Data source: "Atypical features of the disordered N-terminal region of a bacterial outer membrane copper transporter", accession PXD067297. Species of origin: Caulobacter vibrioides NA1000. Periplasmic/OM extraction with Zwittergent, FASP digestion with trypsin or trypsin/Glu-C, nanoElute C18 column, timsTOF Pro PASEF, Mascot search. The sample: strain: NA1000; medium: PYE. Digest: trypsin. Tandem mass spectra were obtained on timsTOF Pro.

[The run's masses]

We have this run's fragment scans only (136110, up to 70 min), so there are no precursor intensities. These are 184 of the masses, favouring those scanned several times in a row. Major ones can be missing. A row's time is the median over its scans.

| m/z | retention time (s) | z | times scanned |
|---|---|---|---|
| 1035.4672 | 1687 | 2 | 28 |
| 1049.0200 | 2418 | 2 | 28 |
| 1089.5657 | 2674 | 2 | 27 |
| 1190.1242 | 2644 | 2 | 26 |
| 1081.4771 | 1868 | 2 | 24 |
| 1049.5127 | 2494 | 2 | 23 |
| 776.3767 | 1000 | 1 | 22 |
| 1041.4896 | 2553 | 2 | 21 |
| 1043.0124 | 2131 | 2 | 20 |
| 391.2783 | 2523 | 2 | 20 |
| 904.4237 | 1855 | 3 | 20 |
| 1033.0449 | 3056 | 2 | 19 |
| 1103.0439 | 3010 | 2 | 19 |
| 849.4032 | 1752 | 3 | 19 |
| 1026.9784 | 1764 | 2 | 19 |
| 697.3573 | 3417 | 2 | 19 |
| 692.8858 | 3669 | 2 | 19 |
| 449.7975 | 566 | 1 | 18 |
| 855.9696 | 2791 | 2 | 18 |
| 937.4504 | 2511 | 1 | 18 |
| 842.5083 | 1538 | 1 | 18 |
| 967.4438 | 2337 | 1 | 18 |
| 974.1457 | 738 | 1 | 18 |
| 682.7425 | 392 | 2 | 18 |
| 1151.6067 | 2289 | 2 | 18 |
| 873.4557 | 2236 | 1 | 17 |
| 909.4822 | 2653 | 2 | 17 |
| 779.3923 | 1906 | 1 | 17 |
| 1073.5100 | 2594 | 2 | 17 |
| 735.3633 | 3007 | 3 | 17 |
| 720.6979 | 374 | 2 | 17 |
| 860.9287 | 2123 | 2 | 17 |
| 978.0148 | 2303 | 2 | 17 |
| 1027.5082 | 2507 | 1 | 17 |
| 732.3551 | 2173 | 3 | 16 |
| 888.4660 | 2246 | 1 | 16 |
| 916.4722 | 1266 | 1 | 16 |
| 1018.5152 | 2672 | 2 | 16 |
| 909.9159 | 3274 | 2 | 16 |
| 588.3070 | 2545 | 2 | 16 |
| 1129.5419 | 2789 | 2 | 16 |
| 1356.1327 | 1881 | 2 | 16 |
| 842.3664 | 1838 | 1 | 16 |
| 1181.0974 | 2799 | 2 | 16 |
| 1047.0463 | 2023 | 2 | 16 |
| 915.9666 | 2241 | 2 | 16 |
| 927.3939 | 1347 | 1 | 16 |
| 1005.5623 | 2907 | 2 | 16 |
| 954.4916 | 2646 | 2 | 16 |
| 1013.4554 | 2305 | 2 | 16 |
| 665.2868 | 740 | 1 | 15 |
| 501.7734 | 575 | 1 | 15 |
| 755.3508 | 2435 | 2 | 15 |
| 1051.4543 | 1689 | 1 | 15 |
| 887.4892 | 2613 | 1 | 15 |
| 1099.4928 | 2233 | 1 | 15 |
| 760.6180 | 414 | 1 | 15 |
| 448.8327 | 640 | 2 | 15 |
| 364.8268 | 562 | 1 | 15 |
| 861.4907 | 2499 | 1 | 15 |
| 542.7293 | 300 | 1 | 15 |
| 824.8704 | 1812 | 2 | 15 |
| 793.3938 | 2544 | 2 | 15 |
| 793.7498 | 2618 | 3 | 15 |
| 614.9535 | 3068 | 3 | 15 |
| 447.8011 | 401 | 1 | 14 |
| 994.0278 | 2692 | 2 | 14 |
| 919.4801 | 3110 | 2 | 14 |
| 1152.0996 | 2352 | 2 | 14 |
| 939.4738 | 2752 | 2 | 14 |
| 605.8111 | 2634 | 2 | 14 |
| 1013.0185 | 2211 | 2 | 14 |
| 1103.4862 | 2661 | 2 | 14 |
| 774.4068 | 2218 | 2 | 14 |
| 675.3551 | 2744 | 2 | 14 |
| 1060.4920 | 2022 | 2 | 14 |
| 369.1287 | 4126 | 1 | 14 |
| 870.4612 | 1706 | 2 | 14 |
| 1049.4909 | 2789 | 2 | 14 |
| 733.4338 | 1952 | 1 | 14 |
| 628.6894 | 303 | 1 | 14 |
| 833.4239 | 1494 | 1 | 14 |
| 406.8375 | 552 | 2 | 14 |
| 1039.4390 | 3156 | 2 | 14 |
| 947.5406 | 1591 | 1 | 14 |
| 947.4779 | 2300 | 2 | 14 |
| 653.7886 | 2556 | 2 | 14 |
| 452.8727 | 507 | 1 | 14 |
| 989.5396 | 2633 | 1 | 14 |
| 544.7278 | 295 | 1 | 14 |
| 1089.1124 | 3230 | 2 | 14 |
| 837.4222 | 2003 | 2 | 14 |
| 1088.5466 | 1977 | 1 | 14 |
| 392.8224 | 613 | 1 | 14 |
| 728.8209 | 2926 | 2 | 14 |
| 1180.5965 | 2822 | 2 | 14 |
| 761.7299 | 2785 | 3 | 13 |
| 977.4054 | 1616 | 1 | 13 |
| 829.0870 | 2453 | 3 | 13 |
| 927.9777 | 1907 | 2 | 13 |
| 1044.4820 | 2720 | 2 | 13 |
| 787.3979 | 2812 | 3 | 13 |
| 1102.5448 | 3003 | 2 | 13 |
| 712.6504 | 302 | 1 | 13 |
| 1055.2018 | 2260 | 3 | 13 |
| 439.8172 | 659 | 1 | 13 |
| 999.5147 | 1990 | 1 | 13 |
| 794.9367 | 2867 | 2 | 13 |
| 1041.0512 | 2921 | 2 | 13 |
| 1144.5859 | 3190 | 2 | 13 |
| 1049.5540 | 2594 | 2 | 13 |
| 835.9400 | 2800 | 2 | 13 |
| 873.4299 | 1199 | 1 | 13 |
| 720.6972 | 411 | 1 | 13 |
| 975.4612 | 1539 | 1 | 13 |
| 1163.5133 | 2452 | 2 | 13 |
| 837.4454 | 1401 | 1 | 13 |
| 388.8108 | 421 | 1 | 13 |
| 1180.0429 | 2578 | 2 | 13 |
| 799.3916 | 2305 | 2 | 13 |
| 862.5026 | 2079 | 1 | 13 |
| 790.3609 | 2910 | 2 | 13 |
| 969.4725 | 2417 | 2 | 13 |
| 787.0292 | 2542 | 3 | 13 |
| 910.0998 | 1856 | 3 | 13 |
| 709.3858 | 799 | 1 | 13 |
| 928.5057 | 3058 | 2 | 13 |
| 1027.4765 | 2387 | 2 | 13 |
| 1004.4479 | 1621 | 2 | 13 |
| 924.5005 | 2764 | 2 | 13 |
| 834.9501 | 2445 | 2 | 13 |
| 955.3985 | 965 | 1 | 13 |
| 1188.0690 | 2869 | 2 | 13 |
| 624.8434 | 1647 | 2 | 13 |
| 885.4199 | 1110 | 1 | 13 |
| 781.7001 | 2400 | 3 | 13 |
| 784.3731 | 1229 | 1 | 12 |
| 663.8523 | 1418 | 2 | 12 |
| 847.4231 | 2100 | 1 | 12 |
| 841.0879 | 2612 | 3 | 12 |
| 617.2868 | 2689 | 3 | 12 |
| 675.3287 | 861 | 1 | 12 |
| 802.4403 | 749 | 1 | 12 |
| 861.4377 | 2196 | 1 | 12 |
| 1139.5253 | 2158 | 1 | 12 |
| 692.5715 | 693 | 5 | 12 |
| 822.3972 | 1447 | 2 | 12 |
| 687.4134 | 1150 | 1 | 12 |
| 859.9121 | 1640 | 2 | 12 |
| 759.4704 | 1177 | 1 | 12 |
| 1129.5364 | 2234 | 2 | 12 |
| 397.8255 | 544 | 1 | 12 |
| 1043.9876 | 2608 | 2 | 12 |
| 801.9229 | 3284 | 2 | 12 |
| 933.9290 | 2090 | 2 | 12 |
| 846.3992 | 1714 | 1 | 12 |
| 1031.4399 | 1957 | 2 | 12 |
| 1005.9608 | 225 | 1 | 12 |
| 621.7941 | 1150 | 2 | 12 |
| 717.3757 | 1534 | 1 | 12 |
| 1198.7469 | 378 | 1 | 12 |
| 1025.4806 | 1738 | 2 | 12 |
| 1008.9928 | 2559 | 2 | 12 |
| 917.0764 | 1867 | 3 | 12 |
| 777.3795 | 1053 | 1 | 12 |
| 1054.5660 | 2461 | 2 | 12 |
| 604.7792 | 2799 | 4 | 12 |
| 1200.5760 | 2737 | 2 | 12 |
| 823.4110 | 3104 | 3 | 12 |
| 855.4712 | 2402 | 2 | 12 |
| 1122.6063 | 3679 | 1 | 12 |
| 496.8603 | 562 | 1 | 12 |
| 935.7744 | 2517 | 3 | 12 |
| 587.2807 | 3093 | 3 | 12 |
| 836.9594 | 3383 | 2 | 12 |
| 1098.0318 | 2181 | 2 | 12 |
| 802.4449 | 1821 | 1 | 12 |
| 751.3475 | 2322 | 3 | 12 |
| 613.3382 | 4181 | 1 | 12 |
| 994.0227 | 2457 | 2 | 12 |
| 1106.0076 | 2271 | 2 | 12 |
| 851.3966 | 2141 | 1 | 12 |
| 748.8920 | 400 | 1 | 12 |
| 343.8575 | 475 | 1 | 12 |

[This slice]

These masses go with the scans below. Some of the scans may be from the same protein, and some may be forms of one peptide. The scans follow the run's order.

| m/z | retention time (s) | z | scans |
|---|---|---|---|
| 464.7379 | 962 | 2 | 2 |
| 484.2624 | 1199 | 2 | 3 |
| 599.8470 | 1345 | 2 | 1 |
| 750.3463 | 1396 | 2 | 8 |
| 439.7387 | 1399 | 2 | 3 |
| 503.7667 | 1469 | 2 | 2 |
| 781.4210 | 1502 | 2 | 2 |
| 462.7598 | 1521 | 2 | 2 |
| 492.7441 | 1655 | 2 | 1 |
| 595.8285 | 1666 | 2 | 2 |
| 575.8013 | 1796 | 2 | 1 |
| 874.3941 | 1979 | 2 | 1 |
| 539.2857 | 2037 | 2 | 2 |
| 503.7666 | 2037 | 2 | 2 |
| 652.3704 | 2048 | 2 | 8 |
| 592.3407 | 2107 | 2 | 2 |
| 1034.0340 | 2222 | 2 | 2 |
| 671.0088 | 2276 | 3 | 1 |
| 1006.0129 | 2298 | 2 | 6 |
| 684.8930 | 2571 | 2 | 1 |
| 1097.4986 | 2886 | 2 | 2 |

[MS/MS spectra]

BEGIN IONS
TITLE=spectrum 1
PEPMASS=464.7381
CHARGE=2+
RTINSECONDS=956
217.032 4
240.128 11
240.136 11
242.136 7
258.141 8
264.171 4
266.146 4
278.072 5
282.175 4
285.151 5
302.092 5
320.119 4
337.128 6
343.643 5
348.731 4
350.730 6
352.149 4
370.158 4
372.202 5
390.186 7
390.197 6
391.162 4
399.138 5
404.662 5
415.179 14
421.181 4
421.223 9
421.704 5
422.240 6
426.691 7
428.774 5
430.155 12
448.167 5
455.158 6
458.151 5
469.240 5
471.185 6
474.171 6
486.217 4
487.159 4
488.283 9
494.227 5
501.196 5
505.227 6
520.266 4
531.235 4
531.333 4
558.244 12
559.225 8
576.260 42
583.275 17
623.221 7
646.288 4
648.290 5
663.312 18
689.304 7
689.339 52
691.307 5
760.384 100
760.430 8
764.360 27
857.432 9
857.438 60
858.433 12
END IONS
Marked peaks: 390.20 y3+ +DQK, 505.23 y4+ +D, 576.26 y5+ +A, 689.34 y6+ +L, 760.38 y7+ +A, 857.44 y8+ +P, 240.14 b3+ +APA, 258.14 y2-NH3+, 558.24 y5-H2O+, 764.36 b8-H2O+, 415.18 internal-LADD, 430.16 internal-ADDQ, 583.28 internal-PALADD
Candidates:
1. APALADDQK | 99%
Protein: Vitamin B12 receptor (CCNA_01826, A0A0H3C7I0)

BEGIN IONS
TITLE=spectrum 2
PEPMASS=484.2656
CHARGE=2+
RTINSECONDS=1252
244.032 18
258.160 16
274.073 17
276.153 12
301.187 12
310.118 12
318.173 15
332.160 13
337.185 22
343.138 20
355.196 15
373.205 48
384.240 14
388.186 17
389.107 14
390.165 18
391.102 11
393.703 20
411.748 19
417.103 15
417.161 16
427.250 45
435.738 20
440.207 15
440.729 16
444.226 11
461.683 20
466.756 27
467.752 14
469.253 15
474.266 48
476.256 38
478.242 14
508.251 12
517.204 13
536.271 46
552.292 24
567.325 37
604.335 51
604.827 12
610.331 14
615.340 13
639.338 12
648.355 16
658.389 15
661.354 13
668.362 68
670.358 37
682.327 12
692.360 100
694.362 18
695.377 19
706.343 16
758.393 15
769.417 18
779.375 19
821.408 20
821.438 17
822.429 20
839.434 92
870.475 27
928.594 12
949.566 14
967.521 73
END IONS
Marked peaks: 276.15 y2+ +EK, 373.21 y3+ +P, 536.27 y4+ +Y, 318.17 y5++ +V, 692.36 y6+ +G, 839.43 y7+ +F, 821.41 b7+, 355.20 y3-H2O+, 258.16 b2-H2O+, 967.52 parent+, 390.17 internal-YPE
Candidates:
1. KFGVYPEK | 99%
Protein: DNA polymerase I (polA, A0A0H3CCK5)

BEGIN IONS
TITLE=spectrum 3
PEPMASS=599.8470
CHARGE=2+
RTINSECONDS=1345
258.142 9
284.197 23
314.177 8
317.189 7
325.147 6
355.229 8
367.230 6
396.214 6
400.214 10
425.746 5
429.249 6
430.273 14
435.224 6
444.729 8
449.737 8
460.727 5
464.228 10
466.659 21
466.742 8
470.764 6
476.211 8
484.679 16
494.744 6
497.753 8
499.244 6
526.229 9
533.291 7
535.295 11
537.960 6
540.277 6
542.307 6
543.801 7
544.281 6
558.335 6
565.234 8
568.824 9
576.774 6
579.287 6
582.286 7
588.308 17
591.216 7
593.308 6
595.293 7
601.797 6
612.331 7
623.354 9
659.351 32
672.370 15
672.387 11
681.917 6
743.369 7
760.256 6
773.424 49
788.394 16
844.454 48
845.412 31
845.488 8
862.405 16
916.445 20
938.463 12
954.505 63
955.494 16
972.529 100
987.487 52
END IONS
Marked peaks: 317.19 y3+ +AAR, 430.27 y4+ +I, 558.34 y5+ +Q, 672.39 y6+ +N, 773.42 y7+ +T, 844.45 y8+ +A, 972.53 y9+ +Q, 355.23 b3+ +IIQ, 954.51 y9-H2O+, 955.49 y9-NH3+, 623.35 b6-H2O+
Candidates:
1. IIQATNQIAAR | 99%
Protein: N-acyl-L-amino acid amidohydrolase (CCNA_02540, A0A0H3C9C6)

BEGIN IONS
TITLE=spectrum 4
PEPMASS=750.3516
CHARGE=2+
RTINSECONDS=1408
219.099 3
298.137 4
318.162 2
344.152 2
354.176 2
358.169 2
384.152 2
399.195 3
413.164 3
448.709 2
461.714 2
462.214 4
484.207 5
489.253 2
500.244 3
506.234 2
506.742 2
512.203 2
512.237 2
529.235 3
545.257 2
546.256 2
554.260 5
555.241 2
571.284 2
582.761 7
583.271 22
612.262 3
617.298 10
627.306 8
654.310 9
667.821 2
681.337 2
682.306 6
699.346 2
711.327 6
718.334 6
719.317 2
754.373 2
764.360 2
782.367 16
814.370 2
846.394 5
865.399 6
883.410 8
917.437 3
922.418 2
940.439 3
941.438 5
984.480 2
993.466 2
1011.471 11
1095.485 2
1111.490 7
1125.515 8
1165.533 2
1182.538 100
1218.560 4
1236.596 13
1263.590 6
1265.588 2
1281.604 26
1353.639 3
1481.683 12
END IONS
Marked peaks: 219.10 y2+ +AE, 318.16 y3+ +V, 617.30 y7+, 718.33 y8+ +T, 846.39 y10+ +GA, 917.44 y11+ +A, 298.14 b3+ +APE, 484.21 b5+ +AD, 583.27 b6+ +V, 654.31 b7+ +A, 711.33 b8+ +G, 782.37 b9+ +A, 883.41 b10+ +T, 940.44 b11+ +G, 1011.47 b12+ +A, 1125.52 b13+ +N, 1182.54 b14+ +G, 1281.60 b15+ +V, 764.36 b9-H2O+, 865.40 b10-H2O+, 922.42 b11-H2O+, 993.47 b12-H2O+, 1165.53 b14-NH3+, 1263.59 b15-H2O+, 754.37 a9+, 413.16 internal-PEAD, 512.24 internal-PEADV
Candidates:
1. APEADVAGATGANGVAE | 99%
Protein: Vitamin B12 receptor (CCNA_01826, A0A0H3C7I0)

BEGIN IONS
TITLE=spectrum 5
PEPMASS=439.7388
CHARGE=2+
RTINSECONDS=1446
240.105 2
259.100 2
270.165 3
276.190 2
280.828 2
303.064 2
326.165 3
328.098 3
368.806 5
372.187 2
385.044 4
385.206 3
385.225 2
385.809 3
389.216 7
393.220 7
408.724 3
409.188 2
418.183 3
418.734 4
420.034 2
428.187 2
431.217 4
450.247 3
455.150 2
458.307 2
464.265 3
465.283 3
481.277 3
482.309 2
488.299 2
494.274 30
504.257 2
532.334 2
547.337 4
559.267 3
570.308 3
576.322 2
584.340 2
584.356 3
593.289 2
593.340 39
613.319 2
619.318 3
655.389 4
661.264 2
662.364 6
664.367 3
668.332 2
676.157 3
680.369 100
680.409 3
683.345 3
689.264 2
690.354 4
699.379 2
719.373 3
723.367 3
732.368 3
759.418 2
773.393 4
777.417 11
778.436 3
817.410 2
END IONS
Marked peaks: 393.22 y3+ +FAR, 494.27 y4+ +T, 593.34 y5+ +V, 680.37 y6+ +S, 777.42 y7+ +P, 389.22 y7++, 385.21 b4+, 576.32 y5-NH3+, 662.36 y6-H2O+, 759.42 y7-H2O+, 431.22 parent-NH3++
Candidates:
1. TPSVTFAR | 99%
Protein: Vitamin B12 receptor (CCNA_01826, A0A0H3C7I0)

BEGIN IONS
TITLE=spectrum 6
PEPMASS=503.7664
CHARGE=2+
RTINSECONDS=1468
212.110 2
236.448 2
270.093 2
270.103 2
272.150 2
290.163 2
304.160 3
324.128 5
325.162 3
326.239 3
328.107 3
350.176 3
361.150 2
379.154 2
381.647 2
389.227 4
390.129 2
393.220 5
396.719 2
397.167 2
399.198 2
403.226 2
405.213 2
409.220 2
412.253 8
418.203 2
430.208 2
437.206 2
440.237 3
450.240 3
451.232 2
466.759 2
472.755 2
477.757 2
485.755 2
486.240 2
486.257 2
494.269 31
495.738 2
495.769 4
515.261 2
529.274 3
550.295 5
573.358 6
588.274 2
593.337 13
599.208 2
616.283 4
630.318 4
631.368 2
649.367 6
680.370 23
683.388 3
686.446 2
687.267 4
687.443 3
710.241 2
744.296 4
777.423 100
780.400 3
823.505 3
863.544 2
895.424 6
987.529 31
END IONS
Relative to scan 5, this peptide measures about 128.06 Da heavier. Shared peaks include scan 5's y3+, y4+, y5+, y6+ and y7+.
Marked peaks: 393.22 y3+ +FAR, 494.27 y4+ +T, 593.34 y5+ +V, 680.37 y6+ +S, 777.42 y7+ +P, 397.17 b4-NH3+
Candidates:
1. QTPSVTFAR | 99%
Protein: Vitamin B12 receptor (CCNA_01826, A0A0H3C7I0)

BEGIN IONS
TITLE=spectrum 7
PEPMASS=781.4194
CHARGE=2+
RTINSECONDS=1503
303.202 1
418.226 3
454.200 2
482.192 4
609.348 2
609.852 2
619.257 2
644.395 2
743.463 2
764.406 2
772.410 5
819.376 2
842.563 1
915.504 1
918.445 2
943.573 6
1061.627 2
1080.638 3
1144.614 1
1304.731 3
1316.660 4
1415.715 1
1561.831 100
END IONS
Marked peaks: 303.20 y3+ +GVK, 418.23 y4+ +D, 644.40 y6+ +LI, 743.46 y7+ +V, 943.57 y9+ +TV, 1080.64 y10+ +H, 609.35 y11++ +H, 1304.73 y12+ +S, 482.19 b5+, 619.26 b6+ +H, 819.38 b8+ +TV, 918.45 b9+ +V, 1144.61 b11+ +LI, 1316.66 b13+ +DG, 1415.72 b14+ +V, 454.20 a5+, 772.41 parent-H2O++, 1561.83 parent+, 609.85 y11++ isotope
Candidates:
1. GAESHHTVVLIDGVK | 99%
Protein: Vitamin B12 receptor (CCNA_01826, A0A0H3C7I0)

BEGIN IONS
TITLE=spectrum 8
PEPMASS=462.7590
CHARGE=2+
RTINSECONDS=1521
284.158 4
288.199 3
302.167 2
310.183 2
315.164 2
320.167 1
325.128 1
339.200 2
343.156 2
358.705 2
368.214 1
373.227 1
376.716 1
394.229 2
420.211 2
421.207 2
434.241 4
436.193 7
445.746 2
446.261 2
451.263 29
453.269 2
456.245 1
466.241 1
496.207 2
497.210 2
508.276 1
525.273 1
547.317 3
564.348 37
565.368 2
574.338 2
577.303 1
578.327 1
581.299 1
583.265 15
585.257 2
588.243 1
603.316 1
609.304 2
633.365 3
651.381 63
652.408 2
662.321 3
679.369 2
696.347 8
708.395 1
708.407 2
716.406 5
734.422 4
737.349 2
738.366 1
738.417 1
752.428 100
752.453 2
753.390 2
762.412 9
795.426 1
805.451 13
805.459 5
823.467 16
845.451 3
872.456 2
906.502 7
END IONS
Marked peaks: 288.20 y2+ +IR, 451.26 y3+ +Y, 564.35 y4+ +L, 651.38 y5+ +S, 752.43 y6+ +T, 376.72 y6++, 823.47 y7+ +A, 434.24 y3-NH3+, 547.32 y4-NH3+, 633.37 y5-H2O+, 734.42 y6-H2O+, 805.46 y7-H2O+, 343.16 b4-H2O+, 456.25 b5-H2O+, 284.16 internal-TSL-H2O, 302.17 internal-TSL
Candidates:
1. TATSLYIR | 99%
Protein: Vitamin B12 receptor (CCNA_01826, A0A0H3C7I0)

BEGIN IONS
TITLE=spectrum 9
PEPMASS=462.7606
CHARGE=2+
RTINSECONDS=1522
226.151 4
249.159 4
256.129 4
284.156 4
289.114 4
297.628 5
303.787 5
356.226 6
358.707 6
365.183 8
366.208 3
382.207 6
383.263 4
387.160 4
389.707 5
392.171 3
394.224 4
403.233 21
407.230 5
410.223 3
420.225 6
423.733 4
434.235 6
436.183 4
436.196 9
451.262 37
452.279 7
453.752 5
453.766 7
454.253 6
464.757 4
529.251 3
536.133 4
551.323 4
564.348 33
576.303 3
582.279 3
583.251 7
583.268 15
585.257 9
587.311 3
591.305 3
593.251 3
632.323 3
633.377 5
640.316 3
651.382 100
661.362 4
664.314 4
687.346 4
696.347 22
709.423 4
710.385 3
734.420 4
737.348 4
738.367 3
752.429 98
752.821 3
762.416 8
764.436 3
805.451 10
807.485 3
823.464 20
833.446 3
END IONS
The same precursor as scan 8 and at about the same time. Recurring here: scan 8's y3+, y4+, y5+, y6+ and y7+.
Marked peaks: 451.26 y3+ +YIR, 564.35 y4+ +L, 651.38 y5+ +S, 752.43 y6+ +T, 823.46 y7+ +A, 434.24 y3-NH3+, 633.38 y5-H2O+, 734.42 y6-H2O+, 805.45 y7-H2O+, 403.23 y7-H2O++, 256.13 b3-H2O+, 453.75 parent-H2O++, 454.25 parent-NH3++
Candidates:
1. TATSLYIR | 99%
Protein: Vitamin B12 receptor (CCNA_01826, A0A0H3C7I0)

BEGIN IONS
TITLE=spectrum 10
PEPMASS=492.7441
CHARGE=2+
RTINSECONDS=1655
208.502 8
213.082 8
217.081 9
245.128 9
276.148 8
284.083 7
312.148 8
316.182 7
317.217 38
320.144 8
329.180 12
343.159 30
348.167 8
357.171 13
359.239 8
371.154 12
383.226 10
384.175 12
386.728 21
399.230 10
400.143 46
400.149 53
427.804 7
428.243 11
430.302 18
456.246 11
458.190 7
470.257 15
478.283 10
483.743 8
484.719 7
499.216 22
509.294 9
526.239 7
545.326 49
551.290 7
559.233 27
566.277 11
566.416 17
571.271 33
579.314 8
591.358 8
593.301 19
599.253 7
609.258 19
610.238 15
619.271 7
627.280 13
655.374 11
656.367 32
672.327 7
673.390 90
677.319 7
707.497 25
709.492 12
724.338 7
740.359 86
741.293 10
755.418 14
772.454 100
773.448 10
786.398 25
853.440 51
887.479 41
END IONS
Marked peaks: 400.14 y3+ +HDE, 499.22 y4+ +V, 627.28 y5+ +Q, 740.36 y6+ +L, 853.44 y7+ +L, 245.13 b2+ +ML, 609.26 y5-H2O+, 610.24 y5-NH3+, 483.74 parent-H2O++
Candidates:
1. MLLQVHDE | 99%
Protein: DNA polymerase I (polA, A0A0H3CCK5)

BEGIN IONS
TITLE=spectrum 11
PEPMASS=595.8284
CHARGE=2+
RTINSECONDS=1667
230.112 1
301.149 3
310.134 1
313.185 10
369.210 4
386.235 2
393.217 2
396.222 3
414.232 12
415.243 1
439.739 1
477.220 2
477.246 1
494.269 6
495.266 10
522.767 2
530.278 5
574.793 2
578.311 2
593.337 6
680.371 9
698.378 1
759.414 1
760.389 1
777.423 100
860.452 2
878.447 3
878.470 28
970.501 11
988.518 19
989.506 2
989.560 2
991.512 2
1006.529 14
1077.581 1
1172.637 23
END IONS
Against scan 6, this peptide measures about 184.12 Da heavier. Shared peaks include scan 6's y3+, y4+, y5+, y6+ and y7+.
Marked peaks: 393.22 y3+ +FAR, 494.27 y4+ +T, 593.34 y5+ +V, 680.37 y6+ +S, 777.42 y7+ +P, 878.47 y8+ +T, 439.74 y8++, 1006.53 y9+ +Q, 1077.58 y10+ +A, 313.19 b3+ +LAQ, 414.23 b4+ +T, 477.25 y4-NH3+, 759.41 y7-H2O+, 760.39 y7-NH3+, 860.45 y8-H2O+, 988.52 y9-H2O+, 989.51 y9-NH3+, 530.28 y10-H2O++, 396.22 b4-H2O+, 386.24 a4+, 230.11 internal-QT, 301.15 internal-AQT
Candidates:
1. LAQTPSVTFAR | 99%
Protein: Vitamin B12 receptor (CCNA_01826, A0A0H3C7I0)

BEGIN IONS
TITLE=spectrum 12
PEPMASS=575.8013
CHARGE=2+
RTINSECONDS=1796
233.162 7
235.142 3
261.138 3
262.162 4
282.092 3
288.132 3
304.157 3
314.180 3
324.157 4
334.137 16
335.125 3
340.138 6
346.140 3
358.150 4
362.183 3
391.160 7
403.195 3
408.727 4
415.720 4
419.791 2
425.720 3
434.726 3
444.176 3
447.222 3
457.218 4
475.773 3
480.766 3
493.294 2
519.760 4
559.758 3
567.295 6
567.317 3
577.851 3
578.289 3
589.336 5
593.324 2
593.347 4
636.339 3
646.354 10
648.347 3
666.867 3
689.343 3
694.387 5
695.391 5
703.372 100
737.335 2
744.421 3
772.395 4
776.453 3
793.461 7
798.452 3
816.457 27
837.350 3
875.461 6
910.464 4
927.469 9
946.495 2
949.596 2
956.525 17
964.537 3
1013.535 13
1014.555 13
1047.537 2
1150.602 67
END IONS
Marked peaks: 593.35 y5+, 694.39 y6+ +T, 793.46 y7+ +V, 956.53 y8+ +Y, 1013.54 y9+ +G, 358.15 b3+ +HGY, 457.22 b4+ +V, 772.40 b7+ +TTI, 362.18 y3-NH3+, 340.14 b3-H2O+, 567.30 parent-NH3++, 1150.60 parent+
Candidates:
1. HGYVTTIFGR | 99%
Protein: DNA polymerase I (polA, A0A0H3CCK5)

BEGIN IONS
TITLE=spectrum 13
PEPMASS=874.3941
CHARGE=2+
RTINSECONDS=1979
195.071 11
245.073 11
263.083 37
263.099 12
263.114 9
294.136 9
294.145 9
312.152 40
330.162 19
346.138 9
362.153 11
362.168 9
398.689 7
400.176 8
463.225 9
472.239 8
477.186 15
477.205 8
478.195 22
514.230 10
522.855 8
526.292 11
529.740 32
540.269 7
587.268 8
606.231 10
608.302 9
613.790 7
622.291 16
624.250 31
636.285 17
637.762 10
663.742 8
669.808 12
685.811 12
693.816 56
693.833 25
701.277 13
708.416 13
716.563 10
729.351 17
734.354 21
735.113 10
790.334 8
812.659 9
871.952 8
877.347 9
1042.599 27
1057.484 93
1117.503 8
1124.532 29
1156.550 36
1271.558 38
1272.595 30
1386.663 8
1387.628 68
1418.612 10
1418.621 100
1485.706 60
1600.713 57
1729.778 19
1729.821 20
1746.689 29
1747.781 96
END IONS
Marked peaks: 263.08 y2+ +DE, 362.15 y3+ +V, 477.19 y4+ +D, 624.25 y5+ +F, 1418.62 y12+, 330.16 b3+ +ETV, 526.29 b5+ +PV, 1124.53 b10+, 693.82 b12++ +FD, 1485.71 b13+ +V, 1600.71 b14+ +D, 245.07 y2-H2O+, 606.23 y5-H2O+, 312.15 b3-H2O+, 472.24 b9-H2O++, 734.35 b13-H2O++, 1747.78 parent+, 362.17 internal-FDV
Candidates:
1. ETVPVNHSPYFDVDE | 99%
Protein: N-acyl-L-amino acid amidohydrolase (CCNA_02540, A0A0H3C9C6)

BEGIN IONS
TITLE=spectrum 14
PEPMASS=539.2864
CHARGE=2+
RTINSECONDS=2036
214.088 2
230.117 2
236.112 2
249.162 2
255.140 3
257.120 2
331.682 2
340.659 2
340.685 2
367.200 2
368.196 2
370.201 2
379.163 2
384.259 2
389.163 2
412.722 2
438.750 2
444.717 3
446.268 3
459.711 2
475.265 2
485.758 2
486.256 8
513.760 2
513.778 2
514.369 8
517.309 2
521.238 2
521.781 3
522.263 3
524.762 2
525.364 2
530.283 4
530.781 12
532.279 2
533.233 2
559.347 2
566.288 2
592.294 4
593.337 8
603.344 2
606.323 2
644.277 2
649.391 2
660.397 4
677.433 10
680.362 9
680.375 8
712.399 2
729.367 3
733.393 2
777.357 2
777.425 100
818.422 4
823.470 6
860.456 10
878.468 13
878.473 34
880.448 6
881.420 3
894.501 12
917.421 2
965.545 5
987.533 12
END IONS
Against scan 6, this peptide measures about 71.04 Da heavier. Shared peaks include that scan's y5+, y6+ and y7+.
Marked peaks: 593.34 y5+, 680.38 y6+ +S, 340.69 y6++, 777.43 y7+ +P, 878.47 y8+ +T, 331.68 y6-H2O++, 860.46 y8-H2O+, 566.29 b6-H2O+, 530.28 parent-H2O++, 530.78 parent-NH3++, 532.28 internal-PSVTF
Candidates:
1. AQTPSVTFAR | 55%
2. something else | 45%
Protein: Vitamin B12 receptor (CCNA_01826, A0A0H3C7I0), if the peptide is right

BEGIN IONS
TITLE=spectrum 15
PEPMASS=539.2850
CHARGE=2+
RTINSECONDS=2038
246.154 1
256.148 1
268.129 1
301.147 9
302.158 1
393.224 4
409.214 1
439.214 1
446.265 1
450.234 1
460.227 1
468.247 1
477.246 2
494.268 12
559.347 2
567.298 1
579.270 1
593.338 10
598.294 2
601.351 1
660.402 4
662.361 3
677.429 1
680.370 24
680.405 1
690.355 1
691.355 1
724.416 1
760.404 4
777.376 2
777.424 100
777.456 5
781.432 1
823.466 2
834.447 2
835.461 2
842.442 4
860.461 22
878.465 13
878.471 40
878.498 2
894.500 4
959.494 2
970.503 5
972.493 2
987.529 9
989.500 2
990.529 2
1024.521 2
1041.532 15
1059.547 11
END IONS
Relative to scan 6, this peptide measures about 71.04 Da heavier. The peaks in common include scan 6's y3+, y4+, y5+, y6+ and y7+.
Marked peaks: 246.15 y2+ +AR, 393.22 y3+ +F, 494.27 y4+ +T, 593.34 y5+ +V, 680.37 y6+ +S, 777.42 y7+ +P, 878.47 y8+ +T, 301.15 b3+ +AQT, 477.25 y4-NH3+, 662.36 y6-H2O+, 760.40 y7-NH3+, 860.46 y8-H2O+, 989.50 y9-NH3+
Candidates:
1. AQTPSVTFAR | 99%
Protein: Vitamin B12 receptor (CCNA_01826, A0A0H3C7I0)

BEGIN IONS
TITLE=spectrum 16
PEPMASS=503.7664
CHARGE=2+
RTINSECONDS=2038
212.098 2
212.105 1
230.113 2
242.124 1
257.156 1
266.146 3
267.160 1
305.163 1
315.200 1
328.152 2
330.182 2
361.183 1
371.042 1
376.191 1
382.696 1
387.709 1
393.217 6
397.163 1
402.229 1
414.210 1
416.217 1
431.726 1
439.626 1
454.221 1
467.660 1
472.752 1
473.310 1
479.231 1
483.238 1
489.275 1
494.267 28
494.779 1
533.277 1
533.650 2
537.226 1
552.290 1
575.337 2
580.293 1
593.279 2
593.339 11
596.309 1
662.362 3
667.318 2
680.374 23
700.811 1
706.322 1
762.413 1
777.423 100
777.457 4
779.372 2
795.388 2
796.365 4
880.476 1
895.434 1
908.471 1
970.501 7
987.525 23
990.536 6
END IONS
Same precursor as scan 6, but 9 min later. Shared peaks include scan 6's y3+, y4+, y5+, y6+ and y7+.
Marked peaks: 393.22 y3+ +FAR, 494.27 y4+ +T, 593.34 y5+ +V, 680.37 y6+ +S, 777.42 y7+ +P, 230.11 b2+ +QT, 376.19 y3-NH3+, 575.34 y5-H2O+, 662.36 y6-H2O+, 212.11 b2-H2O+, 596.31 b6-H2O+
Candidates:
1. QTPSVTFAR | 99%
Protein: Vitamin B12 receptor (CCNA_01826, A0A0H3C7I0)

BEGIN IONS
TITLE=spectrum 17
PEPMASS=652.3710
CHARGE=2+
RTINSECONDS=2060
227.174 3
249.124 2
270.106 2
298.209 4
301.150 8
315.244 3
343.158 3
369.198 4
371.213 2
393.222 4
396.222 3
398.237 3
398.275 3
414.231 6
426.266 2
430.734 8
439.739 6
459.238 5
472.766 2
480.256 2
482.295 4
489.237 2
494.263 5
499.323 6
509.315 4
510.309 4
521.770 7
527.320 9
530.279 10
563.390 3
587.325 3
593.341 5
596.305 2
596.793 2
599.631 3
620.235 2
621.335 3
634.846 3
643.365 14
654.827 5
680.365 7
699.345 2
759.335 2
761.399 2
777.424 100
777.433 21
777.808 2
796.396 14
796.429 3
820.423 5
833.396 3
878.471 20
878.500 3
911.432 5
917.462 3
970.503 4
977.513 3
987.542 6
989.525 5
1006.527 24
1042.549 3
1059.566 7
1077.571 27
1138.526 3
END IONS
Against scan 11, this peptide measures about 113.09 Da heavier. Shared peaks include scan 11's y4+, y5+, y6+, y7+, y8+, y8++, y9+ and y10+. Moved by the same mass: that scan's b3+ to 426.27 (b4+ here), b4+ to 527.32 (b5+ here).
Marked peaks: 393.22 y3+ +FAR, 494.26 y4+ +T, 593.34 y5+ +V, 680.37 y6+ +S, 777.42 y7+ +P, 878.47 y8+ +T, 439.74 y8++, 1006.53 y9+ +Q, 1077.57 y10+ +A, 227.17 b2+ +LL, 298.21 b3+ +A, 426.27 b4+ +Q, 527.32 b5+ +T, 430.73 y8-H2O++, 989.53 y9-NH3+, 1059.57 y10-H2O+, 530.28 y10-H2O++, 587.33 y11-NH3++, 509.32 b5-H2O+, 398.28 a4+, 499.32 a5+, 643.37 parent-H2O++, 249.12 internal-TF, 301.15 internal-AQT, 414.23 internal-LAQT
Candidates:
1. LLAQTPSVTFAR | 99%
Protein: Vitamin B12 receptor (CCNA_01826, A0A0H3C7I0)

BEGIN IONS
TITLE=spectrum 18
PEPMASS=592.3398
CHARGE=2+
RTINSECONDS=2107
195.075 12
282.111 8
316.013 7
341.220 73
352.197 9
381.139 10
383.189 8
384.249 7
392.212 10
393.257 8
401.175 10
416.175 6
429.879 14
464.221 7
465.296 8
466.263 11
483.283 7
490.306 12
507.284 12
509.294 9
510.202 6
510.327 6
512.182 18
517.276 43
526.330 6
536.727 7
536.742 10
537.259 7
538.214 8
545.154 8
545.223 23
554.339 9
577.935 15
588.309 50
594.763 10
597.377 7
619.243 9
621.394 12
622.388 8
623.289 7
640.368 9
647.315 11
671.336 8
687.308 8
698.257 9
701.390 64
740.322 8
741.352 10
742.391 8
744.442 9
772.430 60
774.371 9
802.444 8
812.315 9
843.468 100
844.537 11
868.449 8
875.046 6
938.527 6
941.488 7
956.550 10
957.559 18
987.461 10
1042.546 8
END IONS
Marked peaks: 517.28 y5+, 588.31 y6+ +A, 701.39 y7+ +I, 772.43 y8+ +A, 843.47 y9+ +A, 956.55 y10+ +I, 341.22 b3+ +NLI, 483.28 b5+ +AA, 938.53 y10-H2O+, 466.26 b5-NH3+
Candidates:
1. NLIAAIAPSTGR | 99%
Protein: DNA polymerase I (polA, A0A0H3CCK5)

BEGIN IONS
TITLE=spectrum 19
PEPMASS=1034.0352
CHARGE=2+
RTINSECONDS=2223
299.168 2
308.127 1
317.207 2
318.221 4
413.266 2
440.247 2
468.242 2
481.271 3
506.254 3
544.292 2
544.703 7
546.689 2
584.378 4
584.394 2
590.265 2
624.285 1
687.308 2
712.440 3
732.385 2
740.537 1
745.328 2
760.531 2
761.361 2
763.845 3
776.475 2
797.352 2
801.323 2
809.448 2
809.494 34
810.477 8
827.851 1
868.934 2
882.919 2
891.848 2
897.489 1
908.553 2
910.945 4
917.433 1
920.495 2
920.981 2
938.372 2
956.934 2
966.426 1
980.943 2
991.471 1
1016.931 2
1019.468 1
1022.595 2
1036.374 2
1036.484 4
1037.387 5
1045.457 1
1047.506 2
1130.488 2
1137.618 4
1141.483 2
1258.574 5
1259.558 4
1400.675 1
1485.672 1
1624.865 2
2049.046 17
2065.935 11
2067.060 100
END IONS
Marked peaks: 584.38 y6+, 712.44 y8+ +GA, 809.49 y9+ +P, 908.55 y10+ +V, 1022.60 y11+ +N, 1137.62 y12+ +D, 299.17 b3+ +VQA, 1045.46 b10+, 1258.57 b12+ +NV, 1141.48 b11-H2O+
Candidates:
1. VQALC[+57.0215]GDSVDNVPGAPGIGIK | 90%
Protein: DNA polymerase I (polA, A0A0H3CCK5)

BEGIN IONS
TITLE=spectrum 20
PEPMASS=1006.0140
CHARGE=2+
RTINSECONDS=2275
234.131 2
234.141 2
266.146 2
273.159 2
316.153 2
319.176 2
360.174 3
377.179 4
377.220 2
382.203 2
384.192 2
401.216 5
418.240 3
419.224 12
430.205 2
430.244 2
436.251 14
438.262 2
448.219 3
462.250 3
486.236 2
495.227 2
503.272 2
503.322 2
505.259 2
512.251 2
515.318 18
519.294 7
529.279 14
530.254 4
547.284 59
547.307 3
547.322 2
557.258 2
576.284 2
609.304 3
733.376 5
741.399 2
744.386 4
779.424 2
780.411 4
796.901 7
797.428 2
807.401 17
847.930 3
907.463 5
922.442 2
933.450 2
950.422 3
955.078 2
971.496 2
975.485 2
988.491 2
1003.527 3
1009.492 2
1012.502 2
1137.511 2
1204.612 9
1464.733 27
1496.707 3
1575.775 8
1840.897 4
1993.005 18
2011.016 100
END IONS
Marked peaks: 234.14 y2+ +SK, 515.32 y5+ +PAL, 744.39 y7+ +ND, 907.46 y8+ +Y, 1204.61 y11+ +PVT, 1464.73 y13+ +PY, 796.90 y14++ +Q, 1840.90 y16+ +FT, 419.22 b4+, 547.28 b5+ +Q, 807.40 b7+ +PY, 1003.53 b9+ +PV, 1496.71 b13+, 401.22 b4-H2O+, 529.28 b5-H2O+, 530.25 b5-NH3+, 1575.78 b14-H2O+, 519.29 a5+, 2011.02 parent+, 377.18 internal-FTQ, 448.22 internal-AFTQ, 486.24 internal-QPYP
Candidates:
1. VAFTQPYPVTYNDPALSK | 99%
Protein: N-acyl-L-amino acid amidohydrolase (CCNA_02540, A0A0H3C9C6)

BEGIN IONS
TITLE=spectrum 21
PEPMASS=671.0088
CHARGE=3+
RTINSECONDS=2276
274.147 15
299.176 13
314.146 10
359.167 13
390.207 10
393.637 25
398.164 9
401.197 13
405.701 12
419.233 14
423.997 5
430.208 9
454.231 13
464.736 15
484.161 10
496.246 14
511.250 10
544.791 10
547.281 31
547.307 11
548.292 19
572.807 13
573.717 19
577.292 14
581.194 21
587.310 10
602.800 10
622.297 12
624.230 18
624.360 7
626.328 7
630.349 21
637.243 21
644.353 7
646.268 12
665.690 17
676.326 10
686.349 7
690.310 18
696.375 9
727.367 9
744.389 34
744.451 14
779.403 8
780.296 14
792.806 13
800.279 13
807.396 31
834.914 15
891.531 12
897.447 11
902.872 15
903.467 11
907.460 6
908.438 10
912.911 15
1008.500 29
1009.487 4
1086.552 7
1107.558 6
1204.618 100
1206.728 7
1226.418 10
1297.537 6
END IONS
Same neutral mass as scan 20, in a different charge state and at about the same time. Recurring here: that scan's b4+, b5+, b7+, y7+, y8+ and y11+.
Marked peaks: 630.35 y6+, 744.39 y7+ +N, 907.46 y8+ +Y, 454.23 y8++, 1008.50 y9+ +T, 1107.56 y10+ +V, 1204.62 y11+ +P, 419.23 b4+, 547.28 b5+ +Q, 644.35 b6+ +P, 807.40 b7+ +Y, 727.37 y7-NH3+, 496.25 y9-NH3++, 626.33 b6-H2O+, 1086.55 b10-H2O+, 398.16 internal-NDPA, 690.31 internal-PVTYND
Candidates:
1. VAFTQPYPVTYNDPALSK | 99%
Protein: N-acyl-L-amino acid amidohydrolase (CCNA_02540, A0A0H3C9C6)

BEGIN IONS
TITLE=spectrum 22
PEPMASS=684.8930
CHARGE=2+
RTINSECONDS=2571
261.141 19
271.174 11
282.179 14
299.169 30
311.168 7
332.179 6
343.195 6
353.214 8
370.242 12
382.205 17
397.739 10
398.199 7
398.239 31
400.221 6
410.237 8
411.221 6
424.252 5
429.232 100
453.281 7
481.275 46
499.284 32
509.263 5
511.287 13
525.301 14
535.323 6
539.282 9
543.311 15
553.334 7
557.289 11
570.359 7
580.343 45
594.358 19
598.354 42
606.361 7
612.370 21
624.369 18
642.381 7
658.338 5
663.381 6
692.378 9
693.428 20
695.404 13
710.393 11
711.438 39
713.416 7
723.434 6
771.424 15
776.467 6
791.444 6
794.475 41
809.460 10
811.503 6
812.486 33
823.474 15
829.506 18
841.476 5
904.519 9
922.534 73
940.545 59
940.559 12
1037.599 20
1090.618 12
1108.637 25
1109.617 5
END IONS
Marked peaks: 261.14 y2+ +IE, 332.18 y3+ +A, 429.23 y4+ +P, 557.29 y5+ +Q, 658.34 y6+ +T, 771.42 y7+ +L, 299.17 b4+, 398.24 b5+ +V, 499.28 b6+ +T, 598.35 b7+ +V, 711.44 b8+ +L, 812.49 b9+ +T, 940.55 b10+ +Q, 1037.60 b11+ +P, 1108.64 b12+ +A, 411.22 y4-H2O+, 539.28 y5-H2O+, 481.28 b6-H2O+, 580.34 b7-H2O+, 693.43 b8-H2O+, 794.48 b9-H2O+, 922.53 b10-H2O+, 1090.62 b12-H2O+, 271.17 a4+, 370.24 a5+, 570.36 a7+, 282.18 internal-PAI, 343.20 internal-LTQ, 398.20 internal-TQPA, 410.24 internal-QPAI
Candidates:
1. VGAAVTVLTQPAIE | 99%
Protein: Vitamin B12 receptor (CCNA_01826, A0A0H3C7I0)

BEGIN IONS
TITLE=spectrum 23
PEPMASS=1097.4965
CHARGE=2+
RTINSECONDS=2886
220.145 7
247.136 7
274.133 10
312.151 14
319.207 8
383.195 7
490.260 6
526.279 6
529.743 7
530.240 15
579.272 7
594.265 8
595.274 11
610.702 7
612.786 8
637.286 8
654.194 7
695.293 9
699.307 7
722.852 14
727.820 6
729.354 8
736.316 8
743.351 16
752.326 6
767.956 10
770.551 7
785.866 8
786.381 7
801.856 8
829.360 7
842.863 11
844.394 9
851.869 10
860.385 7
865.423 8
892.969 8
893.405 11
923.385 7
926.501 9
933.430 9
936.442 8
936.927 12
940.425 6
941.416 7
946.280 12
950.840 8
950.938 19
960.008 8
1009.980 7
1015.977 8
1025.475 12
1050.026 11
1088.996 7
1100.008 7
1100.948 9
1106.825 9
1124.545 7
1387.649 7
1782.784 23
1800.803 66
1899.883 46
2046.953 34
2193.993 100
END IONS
Compared with scan 13, the neutral mass is about 446.20 Da heavier. The peaks in common include scan 13's b5+ and b10+. Moved by the same mass: that scan's b14+ to 2046.95 (b18+ here), y4+ to 923.39 (y8+ here).
Marked peaks: 594.27 y5+, 923.39 y8+ +DVD, 526.28 b5+, 1124.55 b10+, 743.35 b13++ +FDV, 1800.80 b16+ +DEA, 1899.88 b17+ +V, 2046.95 b18+ +F, 312.15 b3-H2O+, 1782.78 b16-H2O+, 1089.00 parent-NH3++, 2193.99 parent+
Candidates:
1. ETVPVNHSPYFDVDEAVFE | 55%
2. something else | 45%
Protein: N-acyl-L-amino acid amidohydrolase (CCNA_02540, A0A0H3C9C6), if the peptide is right

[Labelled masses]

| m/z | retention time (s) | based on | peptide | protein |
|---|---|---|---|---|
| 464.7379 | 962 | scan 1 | APALADDQK | Vitamin B12 receptor (A0A0H3C7I0) |
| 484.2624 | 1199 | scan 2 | KFGVYPEK | polA |
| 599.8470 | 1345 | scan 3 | IIQATNQIAAR | N-acyl-L-amino acid amidohydrolase (A0A0H3C9C6) |
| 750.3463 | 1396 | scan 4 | APEADVAGATGANGVAE | Vitamin B12 receptor (A0A0H3C7I0) |
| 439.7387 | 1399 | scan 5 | TPSVTFAR | Vitamin B12 receptor (A0A0H3C7I0) |
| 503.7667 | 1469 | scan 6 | QTPSVTFAR | Vitamin B12 receptor (A0A0H3C7I0) |
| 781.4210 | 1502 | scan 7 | GAESHHTVVLIDGVK | Vitamin B12 receptor (A0A0H3C7I0) |
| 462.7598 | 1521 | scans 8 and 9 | TATSLYIR | Vitamin B12 receptor (A0A0H3C7I0) |
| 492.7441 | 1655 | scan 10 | MLLQVHDE | polA |
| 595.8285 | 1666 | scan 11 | LAQTPSVTFAR | Vitamin B12 receptor (A0A0H3C7I0) |
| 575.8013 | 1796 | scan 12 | HGYVTTIFGR | polA |
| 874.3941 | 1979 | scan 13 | ETVPVNHSPYFDVDE | N-acyl-L-amino acid amidohydrolase (A0A0H3C9C6) |
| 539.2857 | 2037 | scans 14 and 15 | AQTPSVTFAR | Vitamin B12 receptor (A0A0H3C7I0) |
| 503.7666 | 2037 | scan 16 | QTPSVTFAR | Vitamin B12 receptor (A0A0H3C7I0) |
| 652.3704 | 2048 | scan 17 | LLAQTPSVTFAR | Vitamin B12 receptor (A0A0H3C7I0) |
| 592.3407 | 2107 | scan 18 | NLIAAIAPSTGR | polA |
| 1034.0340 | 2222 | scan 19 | VQALC[+57.0215]GDSVDNVPGAPGIGIK | polA |
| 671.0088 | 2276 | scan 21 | VAFTQPYPVTYNDPALSK | N-acyl-L-amino acid amidohydrolase (A0A0H3C9C6) |
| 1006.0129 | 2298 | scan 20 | VAFTQPYPVTYNDPALSK | N-acyl-L-amino acid amidohydrolase (A0A0H3C9C6) |
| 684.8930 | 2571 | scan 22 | VGAAVTVLTQPAIE | Vitamin B12 receptor (A0A0H3C7I0) |
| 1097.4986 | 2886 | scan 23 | ETVPVNHSPYFDVDEAVFE (uncertain) | N-acyl-L-amino acid amidohydrolase (A0A0H3C9C6), if the peptide is right |

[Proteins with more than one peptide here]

- Scans 1, 4, 5, 6, 7, 8, 9, 11, 15, 16, 17 and 22: 10 peptides of Vitamin B12 receptor (CCNA_01826, A0A0H3C7I0). These scans cover residues 18-43, 58-71, 81-92 and 98-120 of its 650 residues. Scan 14 may belong here too.
- Scans 2, 10, 12, 18 and 19: 5 peptides of DNA polymerase I (polA, A0A0H3CCK5). These scans cover residues 187-194, 198-218, 674-685, 843-852 and 907-914 of its 963 residues.
- Scans 3, 13, 20 and 21: 3 peptides of N-acyl-L-amino acid amidohydrolase (CCNA_02540, A0A0H3C9C6). These scans cover residues 252-262, 329-346 and 397-411 of its 432 residues. Scan 23 may belong here too.